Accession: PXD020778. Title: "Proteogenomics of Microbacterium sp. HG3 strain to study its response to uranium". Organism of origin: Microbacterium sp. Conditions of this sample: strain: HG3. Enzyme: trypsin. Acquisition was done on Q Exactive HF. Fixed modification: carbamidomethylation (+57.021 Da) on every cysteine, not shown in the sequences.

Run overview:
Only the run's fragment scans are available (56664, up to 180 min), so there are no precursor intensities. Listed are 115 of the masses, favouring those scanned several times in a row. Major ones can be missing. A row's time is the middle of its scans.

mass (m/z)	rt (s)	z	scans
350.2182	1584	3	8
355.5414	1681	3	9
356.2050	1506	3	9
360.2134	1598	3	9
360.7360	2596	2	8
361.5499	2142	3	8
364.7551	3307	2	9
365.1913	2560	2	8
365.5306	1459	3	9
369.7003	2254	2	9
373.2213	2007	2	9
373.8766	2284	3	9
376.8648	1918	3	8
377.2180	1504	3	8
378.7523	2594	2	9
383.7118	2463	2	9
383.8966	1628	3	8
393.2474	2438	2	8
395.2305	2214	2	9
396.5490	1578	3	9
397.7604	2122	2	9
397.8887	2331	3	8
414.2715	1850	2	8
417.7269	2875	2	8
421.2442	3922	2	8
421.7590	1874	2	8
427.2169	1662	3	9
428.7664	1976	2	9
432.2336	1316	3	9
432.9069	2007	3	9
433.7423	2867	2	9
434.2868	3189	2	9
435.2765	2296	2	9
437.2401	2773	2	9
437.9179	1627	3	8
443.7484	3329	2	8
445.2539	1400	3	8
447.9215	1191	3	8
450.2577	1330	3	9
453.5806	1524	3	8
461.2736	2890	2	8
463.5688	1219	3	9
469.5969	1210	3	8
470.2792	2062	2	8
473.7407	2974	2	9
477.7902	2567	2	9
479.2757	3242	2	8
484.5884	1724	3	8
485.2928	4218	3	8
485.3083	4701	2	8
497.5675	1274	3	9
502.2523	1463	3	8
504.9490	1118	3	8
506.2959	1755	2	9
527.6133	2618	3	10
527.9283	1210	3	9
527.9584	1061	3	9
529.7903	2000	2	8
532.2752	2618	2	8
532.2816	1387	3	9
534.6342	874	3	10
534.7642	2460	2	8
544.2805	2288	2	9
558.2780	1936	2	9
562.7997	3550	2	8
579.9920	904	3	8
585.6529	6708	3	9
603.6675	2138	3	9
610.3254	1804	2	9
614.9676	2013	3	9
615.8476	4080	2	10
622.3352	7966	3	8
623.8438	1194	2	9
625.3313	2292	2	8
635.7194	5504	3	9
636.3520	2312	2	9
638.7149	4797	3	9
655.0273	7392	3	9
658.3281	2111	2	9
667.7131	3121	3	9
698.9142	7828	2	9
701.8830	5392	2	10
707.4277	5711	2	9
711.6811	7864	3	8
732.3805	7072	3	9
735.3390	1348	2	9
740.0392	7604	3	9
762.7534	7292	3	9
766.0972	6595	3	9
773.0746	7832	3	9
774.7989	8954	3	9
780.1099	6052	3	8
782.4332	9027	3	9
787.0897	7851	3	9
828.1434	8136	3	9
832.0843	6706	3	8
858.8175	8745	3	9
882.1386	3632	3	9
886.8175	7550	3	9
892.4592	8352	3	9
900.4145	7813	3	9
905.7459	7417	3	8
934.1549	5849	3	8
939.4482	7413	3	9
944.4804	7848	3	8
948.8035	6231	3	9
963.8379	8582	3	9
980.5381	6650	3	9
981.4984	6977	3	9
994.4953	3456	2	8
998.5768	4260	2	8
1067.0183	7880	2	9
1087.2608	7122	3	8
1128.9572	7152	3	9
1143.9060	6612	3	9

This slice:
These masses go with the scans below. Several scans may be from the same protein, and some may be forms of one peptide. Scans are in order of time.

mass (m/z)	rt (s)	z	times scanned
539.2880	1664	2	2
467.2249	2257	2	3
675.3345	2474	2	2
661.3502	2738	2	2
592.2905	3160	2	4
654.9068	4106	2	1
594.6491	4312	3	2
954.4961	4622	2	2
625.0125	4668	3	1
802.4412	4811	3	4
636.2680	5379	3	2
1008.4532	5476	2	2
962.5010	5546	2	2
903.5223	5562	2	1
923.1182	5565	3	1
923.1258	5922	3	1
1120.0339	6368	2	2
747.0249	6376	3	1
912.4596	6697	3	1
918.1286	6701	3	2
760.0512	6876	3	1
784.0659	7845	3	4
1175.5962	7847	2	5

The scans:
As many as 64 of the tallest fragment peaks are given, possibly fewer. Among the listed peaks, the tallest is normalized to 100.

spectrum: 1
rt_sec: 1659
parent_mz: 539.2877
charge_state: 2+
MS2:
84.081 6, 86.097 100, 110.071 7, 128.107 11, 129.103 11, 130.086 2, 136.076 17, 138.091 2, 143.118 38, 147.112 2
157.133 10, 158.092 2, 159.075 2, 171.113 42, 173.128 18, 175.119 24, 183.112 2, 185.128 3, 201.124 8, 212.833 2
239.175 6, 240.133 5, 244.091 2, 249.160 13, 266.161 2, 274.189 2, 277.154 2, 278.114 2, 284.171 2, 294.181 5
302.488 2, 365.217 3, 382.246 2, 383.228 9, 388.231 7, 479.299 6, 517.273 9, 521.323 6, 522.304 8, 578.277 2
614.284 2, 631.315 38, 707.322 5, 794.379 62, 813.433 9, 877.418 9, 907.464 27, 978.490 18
Annotation: 175.119 [y(1) +R] | 274.189 [y(2) +V] | 388.231 [y(3) +N] | 517.273 [y(4) +E] | 631.315 [y(5) +N] | 794.379 [y(6) +Y] | 907.464 [y(7) +I] | 171.113 [b(2) +VA] | 158.092 [y(1)-NH3] | 614.284 [y(5)-NH3] | 143.118 [a(2)] | 157.133 [internal AI-CO] | 185.128 [internal AI] | 244.091 [internal NE] | 249.160 [internal IY-CO] | 277.154 [internal IY] | 278.114 [internal YN] | 86.097 [L/I immonium] | 136.076 [Y immonium]
First choice: VAIYNENVR (very strong, 99%)

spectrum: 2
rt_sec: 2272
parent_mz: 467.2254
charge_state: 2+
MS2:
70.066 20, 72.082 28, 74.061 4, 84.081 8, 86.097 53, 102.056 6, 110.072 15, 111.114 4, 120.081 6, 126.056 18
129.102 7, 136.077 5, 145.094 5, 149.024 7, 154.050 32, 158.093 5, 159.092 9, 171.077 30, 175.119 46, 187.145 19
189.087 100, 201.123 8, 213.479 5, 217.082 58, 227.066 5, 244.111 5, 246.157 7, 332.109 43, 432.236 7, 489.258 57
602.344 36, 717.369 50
Annotation: 175.119 [y(1) +R] | 246.157 [y(2) +A] | 432.236 [y(3) +W] | 489.258 [y(4) +G] | 602.344 [y(5) +L] | 717.369 [y(6) +D] | 217.082 [b(2) +SE] | 332.109 [b(3) +D] | 158.093 [y(1)-NH3] | 189.087 [a(2)] | 244.111 [internal GW] | 86.097 [L/I immonium] | 102.056 [E immonium] | 159.092 [W immonium]
First choice: SEDLGWAR (very strong, 99%)

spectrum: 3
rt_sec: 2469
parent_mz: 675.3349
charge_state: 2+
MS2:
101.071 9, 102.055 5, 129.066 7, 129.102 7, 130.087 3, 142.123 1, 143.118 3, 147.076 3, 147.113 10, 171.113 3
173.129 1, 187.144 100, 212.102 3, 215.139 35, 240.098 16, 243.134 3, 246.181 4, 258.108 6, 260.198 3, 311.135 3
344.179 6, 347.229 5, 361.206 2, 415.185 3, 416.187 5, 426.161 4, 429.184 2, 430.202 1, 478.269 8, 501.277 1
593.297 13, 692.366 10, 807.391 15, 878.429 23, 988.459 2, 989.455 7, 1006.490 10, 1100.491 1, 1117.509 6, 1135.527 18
Annotation: 147.113 [y(1) +K] | 246.181 [y(2) +V] | 347.229 [y(3) +T] | 478.269 [y(4) +M] | 593.297 [y(5) +D] | 692.366 [y(6) +V] | 807.391 [y(7) +D] | 878.429 [y(8) +A] | 1006.490 [y(9) +Q] | 1135.527 [y(10) +E] | 215.139 [b(2) +TL] | 344.179 [b(3) +E] | 129.102 [y(1)-H2O] | 130.087 [y(1)-NH3] | 989.455 [y(9)-NH3] | 1117.509 [y(10)-H2O] | 187.144 [a(2)] | 240.098 [internal EQ-H2O] | 243.134 [internal LE] | 258.108 [internal EQ] | 101.071 [Q immonium] | 102.055 [E immonium]
First choice: TLEQADVDMTVK (very strong, 99%)

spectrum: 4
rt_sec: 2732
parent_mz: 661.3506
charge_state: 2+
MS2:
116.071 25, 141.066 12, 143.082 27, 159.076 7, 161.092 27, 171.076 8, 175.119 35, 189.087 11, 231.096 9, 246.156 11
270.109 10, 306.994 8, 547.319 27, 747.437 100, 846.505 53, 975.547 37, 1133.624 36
Annotation: 175.119 [y(1) +R] | 246.156 [y(2) +A] | 547.319 [y(5) +STL] | 747.437 [y(7) +SI] | 846.505 [y(8) +V] | 975.547 [y(9) +E] | 1133.624 [y(11) +GT] | 189.087 [b(2) +ST] | 171.076 [b(2)-H2O] | 161.092 [a(2)] | 141.066 [internal TG-H2O] | 159.076 [internal TG] | 231.096 [internal TE]
First choice: STGTEVSISTLAR (very strong, 99%)

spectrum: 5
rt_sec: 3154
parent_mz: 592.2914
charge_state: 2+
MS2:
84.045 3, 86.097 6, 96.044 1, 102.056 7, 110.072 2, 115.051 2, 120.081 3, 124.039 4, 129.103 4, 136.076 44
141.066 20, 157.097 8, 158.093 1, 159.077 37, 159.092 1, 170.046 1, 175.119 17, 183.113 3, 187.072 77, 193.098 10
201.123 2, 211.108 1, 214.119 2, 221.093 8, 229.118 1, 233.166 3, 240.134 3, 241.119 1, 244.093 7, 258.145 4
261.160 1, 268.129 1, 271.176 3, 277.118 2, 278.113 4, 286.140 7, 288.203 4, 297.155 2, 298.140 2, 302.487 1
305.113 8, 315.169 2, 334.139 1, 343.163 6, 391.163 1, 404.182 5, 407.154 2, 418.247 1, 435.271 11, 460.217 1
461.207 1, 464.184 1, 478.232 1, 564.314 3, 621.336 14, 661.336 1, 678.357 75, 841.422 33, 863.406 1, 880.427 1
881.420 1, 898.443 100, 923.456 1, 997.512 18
Annotation: 175.119 [y(1) +R] | 288.203 [y(2) +L] | 435.271 [y(3) +F] | 564.314 [y(4) +E] | 621.336 [y(5) +G] | 678.357 [y(6) +G] | 841.422 [y(7) +Y] | 898.443 [y(8) +G] | 997.512 [y(9) +V] | 187.072 [b(2) +GE] | 286.140 [b(3) +V] | 343.163 [b(4) +G] | 158.093 [y(1)-NH3] | 271.176 [y(2)-NH3] | 418.247 [y(3)-NH3] | 661.336 [y(6)-NH3] | 880.427 [y(8)-H2O] | 881.420 [y(8)-NH3] | 268.129 [b(3)-H2O] | 159.077 [a(2)] | 258.145 [a(3)] | 315.169 [a(4)] | 115.051 [internal GG] | 129.103 [internal VG-CO] | 157.097 [internal VG] | 193.098 [internal GY-CO] | 201.123 [internal EV-CO] | 211.108 [internal EV-H2O] | 221.093 [internal GY] | 229.118 [internal EV] | 233.166 [internal FL-CO] | 244.093 [internal GGE] | 261.160 [internal FL] | 277.118 [internal EF] | 278.113 [internal GYG] | 334.139 [internal GEF] | 391.163 [internal GGEF] | 407.154 [internal YGGE] | 84.045 [E-H2O immonium] | 86.097 [L/I immonium] | 102.056 [E immonium] | 120.081 [F immonium] | 136.076 [Y immonium]
First choice: GEVGYGGEFLR (very strong, 99%)

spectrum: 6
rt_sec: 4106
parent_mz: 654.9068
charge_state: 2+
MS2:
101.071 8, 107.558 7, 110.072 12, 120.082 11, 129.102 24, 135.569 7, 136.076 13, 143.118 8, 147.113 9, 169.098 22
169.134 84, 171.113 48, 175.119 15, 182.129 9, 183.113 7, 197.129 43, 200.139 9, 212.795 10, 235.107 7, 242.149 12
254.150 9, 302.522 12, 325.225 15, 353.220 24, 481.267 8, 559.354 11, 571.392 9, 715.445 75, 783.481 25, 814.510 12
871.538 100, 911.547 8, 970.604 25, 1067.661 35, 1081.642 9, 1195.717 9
Annotation: 175.119 [y(1) +R] | 559.354 [y(5)] | 715.445 [y(7) +GV] | 814.510 [y(8) +V] | 871.538 [y(9) +G] | 970.604 [y(10) +V] | 1067.661 [y(11) +P] | 1195.717 [y(13) +GA] | 171.113 [b(2) +IG] | 242.149 [b(3) +A] | 143.118 [a(2)] | 169.098 [internal AP] | 169.134 [internal PV-CO] | 197.129 [internal PV] | 254.150 [internal PVG] | 353.220 [internal PVGV]
First choice: IGAPVGVGVLVTAR (very strong, 99%)

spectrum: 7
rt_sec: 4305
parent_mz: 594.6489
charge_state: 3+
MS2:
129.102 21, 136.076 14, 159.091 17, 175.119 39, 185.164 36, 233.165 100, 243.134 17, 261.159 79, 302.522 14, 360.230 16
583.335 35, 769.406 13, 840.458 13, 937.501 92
Annotation: 175.119 [y(1) +R] | 583.335 [y(5)] | 769.406 [y(6) +W] | 840.458 [y(7) +A] | 937.501 [y(8) +P] | 261.159 [b(2) +IF] | 360.230 [b(3) +V] | 233.165 [a(2)] | 243.134 [internal IE] | 159.091 [W immonium]
First choice: IFVIEDQPAWSAHLR (very strong, 99%)

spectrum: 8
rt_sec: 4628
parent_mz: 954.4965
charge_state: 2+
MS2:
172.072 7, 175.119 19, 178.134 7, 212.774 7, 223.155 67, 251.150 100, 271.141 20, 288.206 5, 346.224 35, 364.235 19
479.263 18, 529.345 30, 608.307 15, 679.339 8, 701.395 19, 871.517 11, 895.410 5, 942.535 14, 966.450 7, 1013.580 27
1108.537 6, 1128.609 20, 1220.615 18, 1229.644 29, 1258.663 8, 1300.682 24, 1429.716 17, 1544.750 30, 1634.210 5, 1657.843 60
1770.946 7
Annotation: 175.119 [y(1) +R] | 288.206 [y(2) +L] | 529.345 [y(5) +LAG] | 701.395 [y(7) +GD] | 942.535 [y(10) +AAV] | 1013.580 [y(11) +A] | 1128.609 [y(12) +D] | 1229.644 [y(13) +T] | 1300.682 [y(14) +A] | 1429.716 [y(15) +E] | 1544.750 [y(16) +D] | 1657.843 [y(17) +I] | 1770.946 [y(18) +L] | 251.150 [b(2) +HL] | 364.235 [b(3) +I] | 479.263 [b(4) +D] | 608.307 [b(5) +E] | 679.339 [b(6) +A] | 895.410 [b(8) +TD] | 966.450 [b(9) +A] | 1108.537 [b(11) +AA] | 346.224 [b(3)-H2O] | 223.155 [a(2)]
First choice: HLIDEATDAAAVGDLAGLR (very strong, 99%)

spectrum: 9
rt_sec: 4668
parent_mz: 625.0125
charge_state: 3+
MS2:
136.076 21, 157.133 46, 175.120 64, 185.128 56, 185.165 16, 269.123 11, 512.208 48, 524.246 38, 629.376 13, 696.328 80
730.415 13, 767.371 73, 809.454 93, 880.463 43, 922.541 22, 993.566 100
Annotation: 175.120 [y(1) +R] | 524.246 [y(4) +GYE] | 696.328 [y(6) +AT] | 767.371 [y(7) +A] | 880.463 [y(8) +L] | 809.454 [b(7)] | 922.541 [b(8) +L] | 993.566 [b(9) +A] | 157.133 [internal LA-CO] | 185.128 [internal LA] | 136.076 [Y immonium]
First choice: LRLPEAELALAATGYER (strong, 90%)

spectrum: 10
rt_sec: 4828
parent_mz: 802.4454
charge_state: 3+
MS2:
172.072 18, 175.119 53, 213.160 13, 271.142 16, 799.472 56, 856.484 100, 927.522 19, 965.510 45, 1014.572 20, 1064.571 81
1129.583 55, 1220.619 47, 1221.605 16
Annotation: 175.119 [y(1) +R] | 799.472 [y(7)] | 856.484 [y(8) +G] | 927.522 [y(9) +A] | 1014.572 [y(10) +S] | 1129.583 [y(11) +D] | 213.160 [b(2) +VL] | 965.510 [b(10)] | 1064.571 [b(11) +V]
First choice: VLTSHADIAGVIVDSAGPSIVVER (strong, 90%)

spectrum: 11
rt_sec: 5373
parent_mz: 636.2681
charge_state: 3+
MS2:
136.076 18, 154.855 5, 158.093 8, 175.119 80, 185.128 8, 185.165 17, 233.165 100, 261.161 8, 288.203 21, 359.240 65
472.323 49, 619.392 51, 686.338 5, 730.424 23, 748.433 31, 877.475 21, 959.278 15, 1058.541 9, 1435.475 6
Annotation: none made
First choice: unidentified

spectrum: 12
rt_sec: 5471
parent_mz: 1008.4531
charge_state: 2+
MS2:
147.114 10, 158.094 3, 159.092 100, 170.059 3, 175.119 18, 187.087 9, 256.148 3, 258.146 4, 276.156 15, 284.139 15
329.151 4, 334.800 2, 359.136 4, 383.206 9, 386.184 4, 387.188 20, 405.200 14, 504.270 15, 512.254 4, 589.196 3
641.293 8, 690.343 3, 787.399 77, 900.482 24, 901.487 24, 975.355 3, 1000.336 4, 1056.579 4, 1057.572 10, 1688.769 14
Annotation: 147.114 [y(1) +K] | 276.156 [y(2) +E] | 405.200 [y(3) +E] | 504.270 [y(4) +V] | 690.343 [y(5) +W] | 787.399 [y(6) +P] | 900.482 [y(7) +L] | 1056.579 [y(9) +GV] | 386.184 [b(4)] | 258.146 [y(2)-H2O] | 387.188 [y(3)-H2O] | 1000.336 [b(10)-NH3] | 256.148 [internal PW-CO] | 284.139 [internal PW] | 359.136 [internal WGD] | 512.254 [internal PWVE] | 641.293 [internal PWVEE] | 159.092 [W immonium] | 901.487 [y(7) M+1]
First choice: AAWGDDDDNGVLPWVEEK (very strong, 99%)

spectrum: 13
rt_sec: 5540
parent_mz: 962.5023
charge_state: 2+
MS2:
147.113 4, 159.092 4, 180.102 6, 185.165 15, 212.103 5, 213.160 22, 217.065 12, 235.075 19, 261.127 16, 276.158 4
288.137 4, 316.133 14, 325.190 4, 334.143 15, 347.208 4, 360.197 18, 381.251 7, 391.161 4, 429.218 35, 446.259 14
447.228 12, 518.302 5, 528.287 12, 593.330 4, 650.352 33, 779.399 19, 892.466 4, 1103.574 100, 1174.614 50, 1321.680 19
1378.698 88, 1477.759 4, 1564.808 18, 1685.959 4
Annotation: 147.113 [y(1) +K] | 276.158 [y(2) +E] | 446.259 [y(4) +GL] | 593.330 [y(5) +F] | 650.352 [y(6) +G] | 779.399 [y(7) +E] | 892.466 [y(8) +I] | 1103.574 [y(10) +PN] | 1174.614 [y(11) +A] | 1321.680 [y(12) +F] | 1378.698 [y(13) +G] | 1477.759 [y(14) +V] | 1564.808 [y(15) +S] | 213.160 [b(2) +VL] | 360.197 [b(3) +M[Oxidation]] | 447.228 [b(4) +S] | 429.218 [b(4)-H2O] | 528.287 [b(5)-H2O] | 185.165 [a(2)] | 212.103 [internal PN] | 217.065 [internal M[Oxidation]S-H2O] | 235.075 [internal M[Oxidation]S] | 261.127 [internal LM[Oxidation]] | 316.133 [internal M[Oxidation]SV-H2O] | 325.190 [internal PNI] | 334.143 [internal M[Oxidation]SV] | 391.161 [internal EGFG]
First choice: VLM[Oxidation]SVGFAPNIEGFGLEK (very strong, 99%)

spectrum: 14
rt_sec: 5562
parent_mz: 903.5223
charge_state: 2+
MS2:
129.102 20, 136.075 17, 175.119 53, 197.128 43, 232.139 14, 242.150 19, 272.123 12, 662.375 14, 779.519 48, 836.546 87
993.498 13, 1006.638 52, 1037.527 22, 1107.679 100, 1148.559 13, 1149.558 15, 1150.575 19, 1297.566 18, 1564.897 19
Annotation: 175.119 [y(1) +R] | 779.519 [y(7)] | 836.546 [y(8) +G] | 1006.638 [y(10) +GL] | 1107.679 [y(11) +T] | 1564.897 [y(15)] | 242.150 [b(2) +IQ]
First choice: IQTENLTGLGPPAILLR (strong, 90%)

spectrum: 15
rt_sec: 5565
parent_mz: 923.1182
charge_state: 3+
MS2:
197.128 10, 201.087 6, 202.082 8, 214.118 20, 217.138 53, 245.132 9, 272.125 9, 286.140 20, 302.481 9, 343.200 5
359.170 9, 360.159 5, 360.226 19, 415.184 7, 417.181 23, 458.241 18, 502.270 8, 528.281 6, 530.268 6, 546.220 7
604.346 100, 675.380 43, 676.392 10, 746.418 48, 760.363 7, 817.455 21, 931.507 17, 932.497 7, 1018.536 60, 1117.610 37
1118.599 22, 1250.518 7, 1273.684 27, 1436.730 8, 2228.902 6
Annotation: 360.226 [y(4)] | 604.346 [y(6) +PF] | 675.380 [y(7) +A] | 746.418 [y(8) +A] | 817.455 [y(9) +A] | 931.507 [y(10) +N] | 1018.536 [y(11) +S] | 1117.610 [y(12) +V] | 1273.684 [y(14) +GV] | 245.132 [b(2) +MI] | 360.159 [b(3) +D] | 417.181 [b(4) +G] | 530.268 [b(5) +L] | 760.363 [b(7) +ET] | 343.200 [y(4)-NH3] | 217.138 [a(2)] | 502.270 [a(5)] | 202.082 [internal SN] | 214.118 [internal NV] | 286.140 [internal IDG] | 359.170 [internal PFGG] | 415.184 [internal DGLE] | 458.241 [internal PFGGV]
First choice: MIDGLETGM[Oxidation]M[Oxidation]GLNVGVVSNAAAPFGGVK (very strong, 99%)

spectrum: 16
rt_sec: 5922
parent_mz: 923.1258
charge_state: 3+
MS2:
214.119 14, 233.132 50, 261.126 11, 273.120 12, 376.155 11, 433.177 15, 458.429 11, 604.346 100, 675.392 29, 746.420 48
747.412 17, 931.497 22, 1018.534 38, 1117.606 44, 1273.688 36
Annotation: 604.346 [y(6)] | 675.392 [y(7) +A] | 746.420 [y(8) +A] | 931.497 [y(10) +NA] | 1018.534 [y(11) +S] | 1117.606 [y(12) +V] | 1273.688 [y(14) +GV] | 261.126 [b(2) +M[Oxidation]I] | 376.155 [b(3) +D] | 433.177 [b(4) +G] | 233.132 [a(2)] | 214.119 [internal NV] | 273.120 [internal SNA]
First choice: M[Oxidation]IDGLETGMM[Oxidation]GLNVGVVSNAAAPFGGVK (weak, 45%) or M[Oxidation]IDGLETGM[Oxidation]MGLNVGVVSNAAAPFGGVK (weak, 45%)

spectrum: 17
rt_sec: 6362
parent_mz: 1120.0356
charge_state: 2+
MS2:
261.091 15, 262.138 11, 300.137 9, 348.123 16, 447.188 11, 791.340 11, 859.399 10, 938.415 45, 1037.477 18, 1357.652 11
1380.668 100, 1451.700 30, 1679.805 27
Annotation: 262.138 [y(2) +DK] | 791.340 [y(7)] | 938.415 [y(8) +F] | 1037.477 [y(9) +V] | 1380.668 [y(12) +PFV] | 1451.700 [y(13) +A] | 1679.805 [y(16) +GGN] | 447.188 [b(4)] | 859.399 [b(9)] | 300.137 [b(3)-H2O] | 261.091 [internal ME] | 348.123 [internal SME]
First choice: VSMELGGNAPFVVFDDADLDK (strong, 90%)

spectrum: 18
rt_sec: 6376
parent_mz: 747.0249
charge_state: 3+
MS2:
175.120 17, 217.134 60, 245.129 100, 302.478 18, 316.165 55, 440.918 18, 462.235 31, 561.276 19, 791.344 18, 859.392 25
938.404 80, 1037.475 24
The same neutral mass as scan 17, in a different charge state and at about the same time. Shared peaks include that scan's b(9), y(7), y(8) and y(9).
Annotation: 791.344 [y(7)] | 938.404 [y(8) +F] | 1037.475 [y(9) +V] | 859.392 [b(9)] | 316.165 [internal APF]
First choice: VSMELGGNAPFVVFDDADLDK (weak, 60%) or something else (weak, 40%)

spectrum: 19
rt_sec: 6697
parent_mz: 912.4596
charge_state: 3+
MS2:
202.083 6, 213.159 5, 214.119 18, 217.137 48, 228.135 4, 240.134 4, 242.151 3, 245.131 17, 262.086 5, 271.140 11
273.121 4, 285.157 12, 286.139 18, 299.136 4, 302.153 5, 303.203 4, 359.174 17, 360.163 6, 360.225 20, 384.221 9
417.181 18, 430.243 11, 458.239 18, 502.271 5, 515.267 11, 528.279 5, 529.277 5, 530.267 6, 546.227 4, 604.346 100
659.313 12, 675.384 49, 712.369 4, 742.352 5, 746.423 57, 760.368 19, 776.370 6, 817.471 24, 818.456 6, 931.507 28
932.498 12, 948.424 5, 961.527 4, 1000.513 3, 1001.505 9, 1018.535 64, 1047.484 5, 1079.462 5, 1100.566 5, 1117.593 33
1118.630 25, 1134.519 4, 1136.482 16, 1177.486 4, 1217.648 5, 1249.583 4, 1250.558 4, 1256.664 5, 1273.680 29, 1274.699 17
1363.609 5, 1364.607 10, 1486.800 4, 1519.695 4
Against scan 15, the neutral mass is about 31.98 Da lighter. The peaks in common include that scan's y(6), y(7), y(8), y(9), y(10), y(11), y(12) and y(14).
Annotation: 303.203 [y(3) +GVK] | 360.225 [y(4) +G] | 604.346 [y(6) +PF] | 675.384 [y(7) +A] | 746.423 [y(8) +A] | 817.471 [y(9) +A] | 931.507 [y(10) +N] | 1018.535 [y(11) +S] | 1117.593 [y(12) +V] | 1273.680 [y(14) +GV] | 1486.800 [y(16) +NV] | 245.131 [b(2) +MI] | 360.163 [b(3) +D] | 417.181 [b(4) +G] | 530.267 [b(5) +L] | 659.313 [b(6) +E] | 760.368 [b(7) +T] | 948.424 [b(9) +GM] | 1079.462 [b(10) +M] | 1136.482 [b(11) +G] | 1249.583 [b(12) +L] | 1363.609 [b(13) +N] | 1519.695 [b(15) +VG] | 1000.513 [y(11)-H2O] | 1001.505 [y(11)-NH3] | 1100.566 [y(12)-NH3] | 1256.664 [y(14)-NH3] | 742.352 [b(7)-H2O] | 217.137 [a(2)] | 502.271 [a(5)] | 202.083 [internal SN] | 214.119 [internal NV] | 228.135 [internal LN] | 240.134 [internal AAP] | 271.140 [internal NVG] | 273.121 [internal SNA] | 285.157 [internal GLN] | 286.139 [internal IDG] | 302.153 [internal MGL] | 359.174 [internal PFGG] | 458.239 [internal PFGGV]
First choice: MIDGLETGMMGLNVGVVSNAAAPFGGVK (very strong, 99%)

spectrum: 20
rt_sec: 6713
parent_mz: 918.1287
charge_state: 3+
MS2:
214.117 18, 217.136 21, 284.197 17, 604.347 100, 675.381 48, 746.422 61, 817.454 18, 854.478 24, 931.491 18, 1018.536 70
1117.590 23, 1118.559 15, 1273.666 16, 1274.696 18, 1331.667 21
Annotation: 604.347 [y(6)] | 675.381 [y(7) +A] | 746.422 [y(8) +A] | 817.454 [y(9) +A] | 931.491 [y(10) +N] | 1018.536 [y(11) +S] | 1117.590 [y(12) +V] | 1273.666 [y(14) +GV] | 217.136 [a(2)] | 214.117 [internal NV]
First choice: MIDGLETGMM[Oxidation]GLNVGVVSNAAAPFGGVK at M+1 (very weak, 30%) or MIDGLETGM[Oxidation]MGLNVGVVSNAAAPFGGVK at M+1 (very weak, 30%) or M[Oxidation]IDGLETGMMGLNVGVVSNAAAPFGGVK at M+1 (very weak, 30%)

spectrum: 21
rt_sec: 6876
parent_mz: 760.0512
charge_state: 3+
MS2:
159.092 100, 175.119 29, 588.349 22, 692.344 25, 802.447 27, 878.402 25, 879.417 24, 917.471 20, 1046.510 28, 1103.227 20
Annotation: 175.119 [y(1) +R] | 588.349 [y(6)] | 802.447 [y(8) +VD] | 917.471 [y(9) +D] | 1046.510 [y(10) +E] | 692.344 [b(7)] | 878.402 [b(8) +W] | 159.092 [W immonium]
First choice: HGIASPEWVAALEDVDAALSAR (strong, 90%)

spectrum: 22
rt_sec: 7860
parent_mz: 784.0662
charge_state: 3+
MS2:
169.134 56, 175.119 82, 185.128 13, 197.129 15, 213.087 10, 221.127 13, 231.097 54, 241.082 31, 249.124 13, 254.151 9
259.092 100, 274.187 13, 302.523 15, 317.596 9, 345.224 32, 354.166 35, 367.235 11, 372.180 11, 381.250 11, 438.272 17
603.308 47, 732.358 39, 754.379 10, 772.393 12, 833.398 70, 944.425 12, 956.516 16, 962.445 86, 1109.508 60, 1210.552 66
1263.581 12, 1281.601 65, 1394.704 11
Annotation: 175.119 [y(1) +R] | 274.187 [y(2) +V] | 345.224 [y(3) +A] | 603.308 [y(5) +EE] | 732.358 [y(6) +E] | 833.398 [y(7) +T] | 962.445 [y(8) +E] | 1109.508 [y(9) +F] | 1210.552 [y(10) +T] | 1281.601 [y(11) +A] | 1394.704 [y(12) +I] | 259.092 [b(2) +EE] | 372.180 [b(3) +I] | 772.393 [b(7)] | 956.516 [b(9) +LA] | 944.425 [y(8)-H2O] | 1263.581 [y(11)-H2O] | 241.082 [b(2)-H2O] | 354.166 [b(3)-H2O] | 754.379 [b(7)-H2O] | 231.097 [a(2)] | 169.134 [internal PV-CO] | 185.128 [internal LA] | 197.129 [internal PV] | 221.127 [internal TF-CO] | 249.124 [internal TF] | 254.151 [internal GPV] | 367.235 [internal GPVL] | 381.250 [internal PVLA]
First choice: EEIFGPVLAIATFETEEEAVR (very strong, 99%)

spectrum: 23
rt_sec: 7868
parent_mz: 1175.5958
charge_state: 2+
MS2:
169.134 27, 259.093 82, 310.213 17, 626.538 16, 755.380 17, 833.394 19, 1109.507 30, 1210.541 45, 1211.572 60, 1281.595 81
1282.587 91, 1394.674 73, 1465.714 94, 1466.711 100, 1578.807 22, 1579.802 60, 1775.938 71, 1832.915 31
Same neutral mass as scan 22, at another charge and at about the same time. The peaks in common include that scan's b(2), y(7), y(9), y(10), y(11) and y(12).
Annotation: 833.394 [y(7)] | 1109.507 [y(9) +FE] | 1210.541 [y(10) +T] | 1281.595 [y(11) +A] | 1394.674 [y(12) +I] | 1465.714 [y(13) +A] | 1578.807 [y(14) +L] | 259.093 [b(2) +EE] | 310.213 [internal PVL] | 1466.711 [y(13) M+1]
First choice: EEIFGPVLAIATFETEEEAVR (strong, 90%)

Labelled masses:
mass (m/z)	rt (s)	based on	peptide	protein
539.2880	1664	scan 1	VAIYNENVR	SGNH/GDSL hydrolase family protein (A0AAD3ZZT0)
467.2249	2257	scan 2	SEDLGWAR	SGNH/GDSL hydrolase family protein (A0AAD3ZZT0)
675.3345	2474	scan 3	TLEQADVDMTVK	SseB family protein (A0AAJ5VD23)
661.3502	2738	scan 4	STGTEVSISTLAR	DUF4143 domain-containing protein (A0AAJ5VBN4)
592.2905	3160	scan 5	GEVGYGGEFLR	NAD-dependent succinate-semialdehyde dehydrogenase (A0ACD4B3R4)
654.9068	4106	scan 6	IGAPVGVGVLVTAR	-
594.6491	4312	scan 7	IFVIEDQPAWSAHLR	DUF4143 domain-containing protein (A0AAJ5VBN4)
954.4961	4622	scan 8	HLIDEATDAAAVGDLAGLR	-
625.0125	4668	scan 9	LRLPEAELALAATGYER	-
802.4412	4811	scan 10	VLTSHADIAGVIVDSAGPSIVVER	SseB family protein (A0AAJ5VD23)
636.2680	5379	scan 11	unlabelled	-
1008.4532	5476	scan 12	AAWGDDDDNGVLPWVEEK	-
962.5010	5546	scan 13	VLM[Oxidation]SVGFAPNIEGFGLEK	-
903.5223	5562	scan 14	IQTENLTGLGPPAILLR	-
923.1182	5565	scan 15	MIDGLETGM[Oxidation]M[Oxidation]GLNVGVVSNAAAPFGGVK	NAD-dependent succinate-semialdehyde dehydrogenase (A0ACD4B3R4)
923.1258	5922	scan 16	M[Oxidation]IDGLETGMM[Oxidation]GLNVGVVSNAAAPFGGVK (site uncertain)	NAD-dependent succinate-semialdehyde dehydrogenase (A0ACD4B3R4)
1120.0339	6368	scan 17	VSMELGGNAPFVVFDDADLDK	NAD-dependent succinate-semialdehyde dehydrogenase (A0ACD4B3R4)
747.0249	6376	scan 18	VSMELGGNAPFVVFDDADLDK (uncertain)	NAD-dependent succinate-semialdehyde dehydrogenase (A0ACD4B3R4), if the peptide is right
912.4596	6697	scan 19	MIDGLETGMMGLNVGVVSNAAAPFGGVK	NAD-dependent succinate-semialdehyde dehydrogenase (A0ACD4B3R4)
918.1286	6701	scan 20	MIDGLETGMM[Oxidation]GLNVGVVSNAAAPFGGVK at M+1 (site uncertain)	NAD-dependent succinate-semialdehyde dehydrogenase (A0ACD4B3R4)
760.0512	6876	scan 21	HGIASPEWVAALEDVDAALSAR	-
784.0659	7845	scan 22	EEIFGPVLAIATFETEEEAVR	NAD-dependent succinate-semialdehyde dehydrogenase (A0ACD4B3R4)
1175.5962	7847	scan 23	EEIFGPVLAIATFETEEEAVR	NAD-dependent succinate-semialdehyde dehydrogenase (A0ACD4B3R4)

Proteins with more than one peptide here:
- Scans 1 and 2: 2 peptides of SGNH/GDSL hydrolase family protein (F6W70_08090, A0AAD3ZZT0, Microbacterium maritypicum). These scans cover residues 152-160 and 232-239 of its 275 residues.
- Scans 3 and 10: 2 peptides of SseB family protein (PWF71_04705, A0AAJ5VD23, Microbacterium maritypicum). These scans cover residues 256-267 and 347-370 of its 385 residues.
- Scans 4 and 7: 2 peptides of DUF4143 domain-containing protein (PWF71_00965, A0AAJ5VBN4, Microbacterium maritypicum). These scans cover residues 222-234 and 254-268 of its 414 residues.
- Scans 5, 15, 16, 17, 19, 20, 22 and 23: 4 peptides of NAD-dependent succinate-semialdehyde dehydrogenase (NMQ05_14295, A0ACD4B3R4, Microbacterium maritypicum). These scans cover residues 111-121, 257-277, 390-410 and 434-461 of its 488 residues. Scan 18 may belong here too.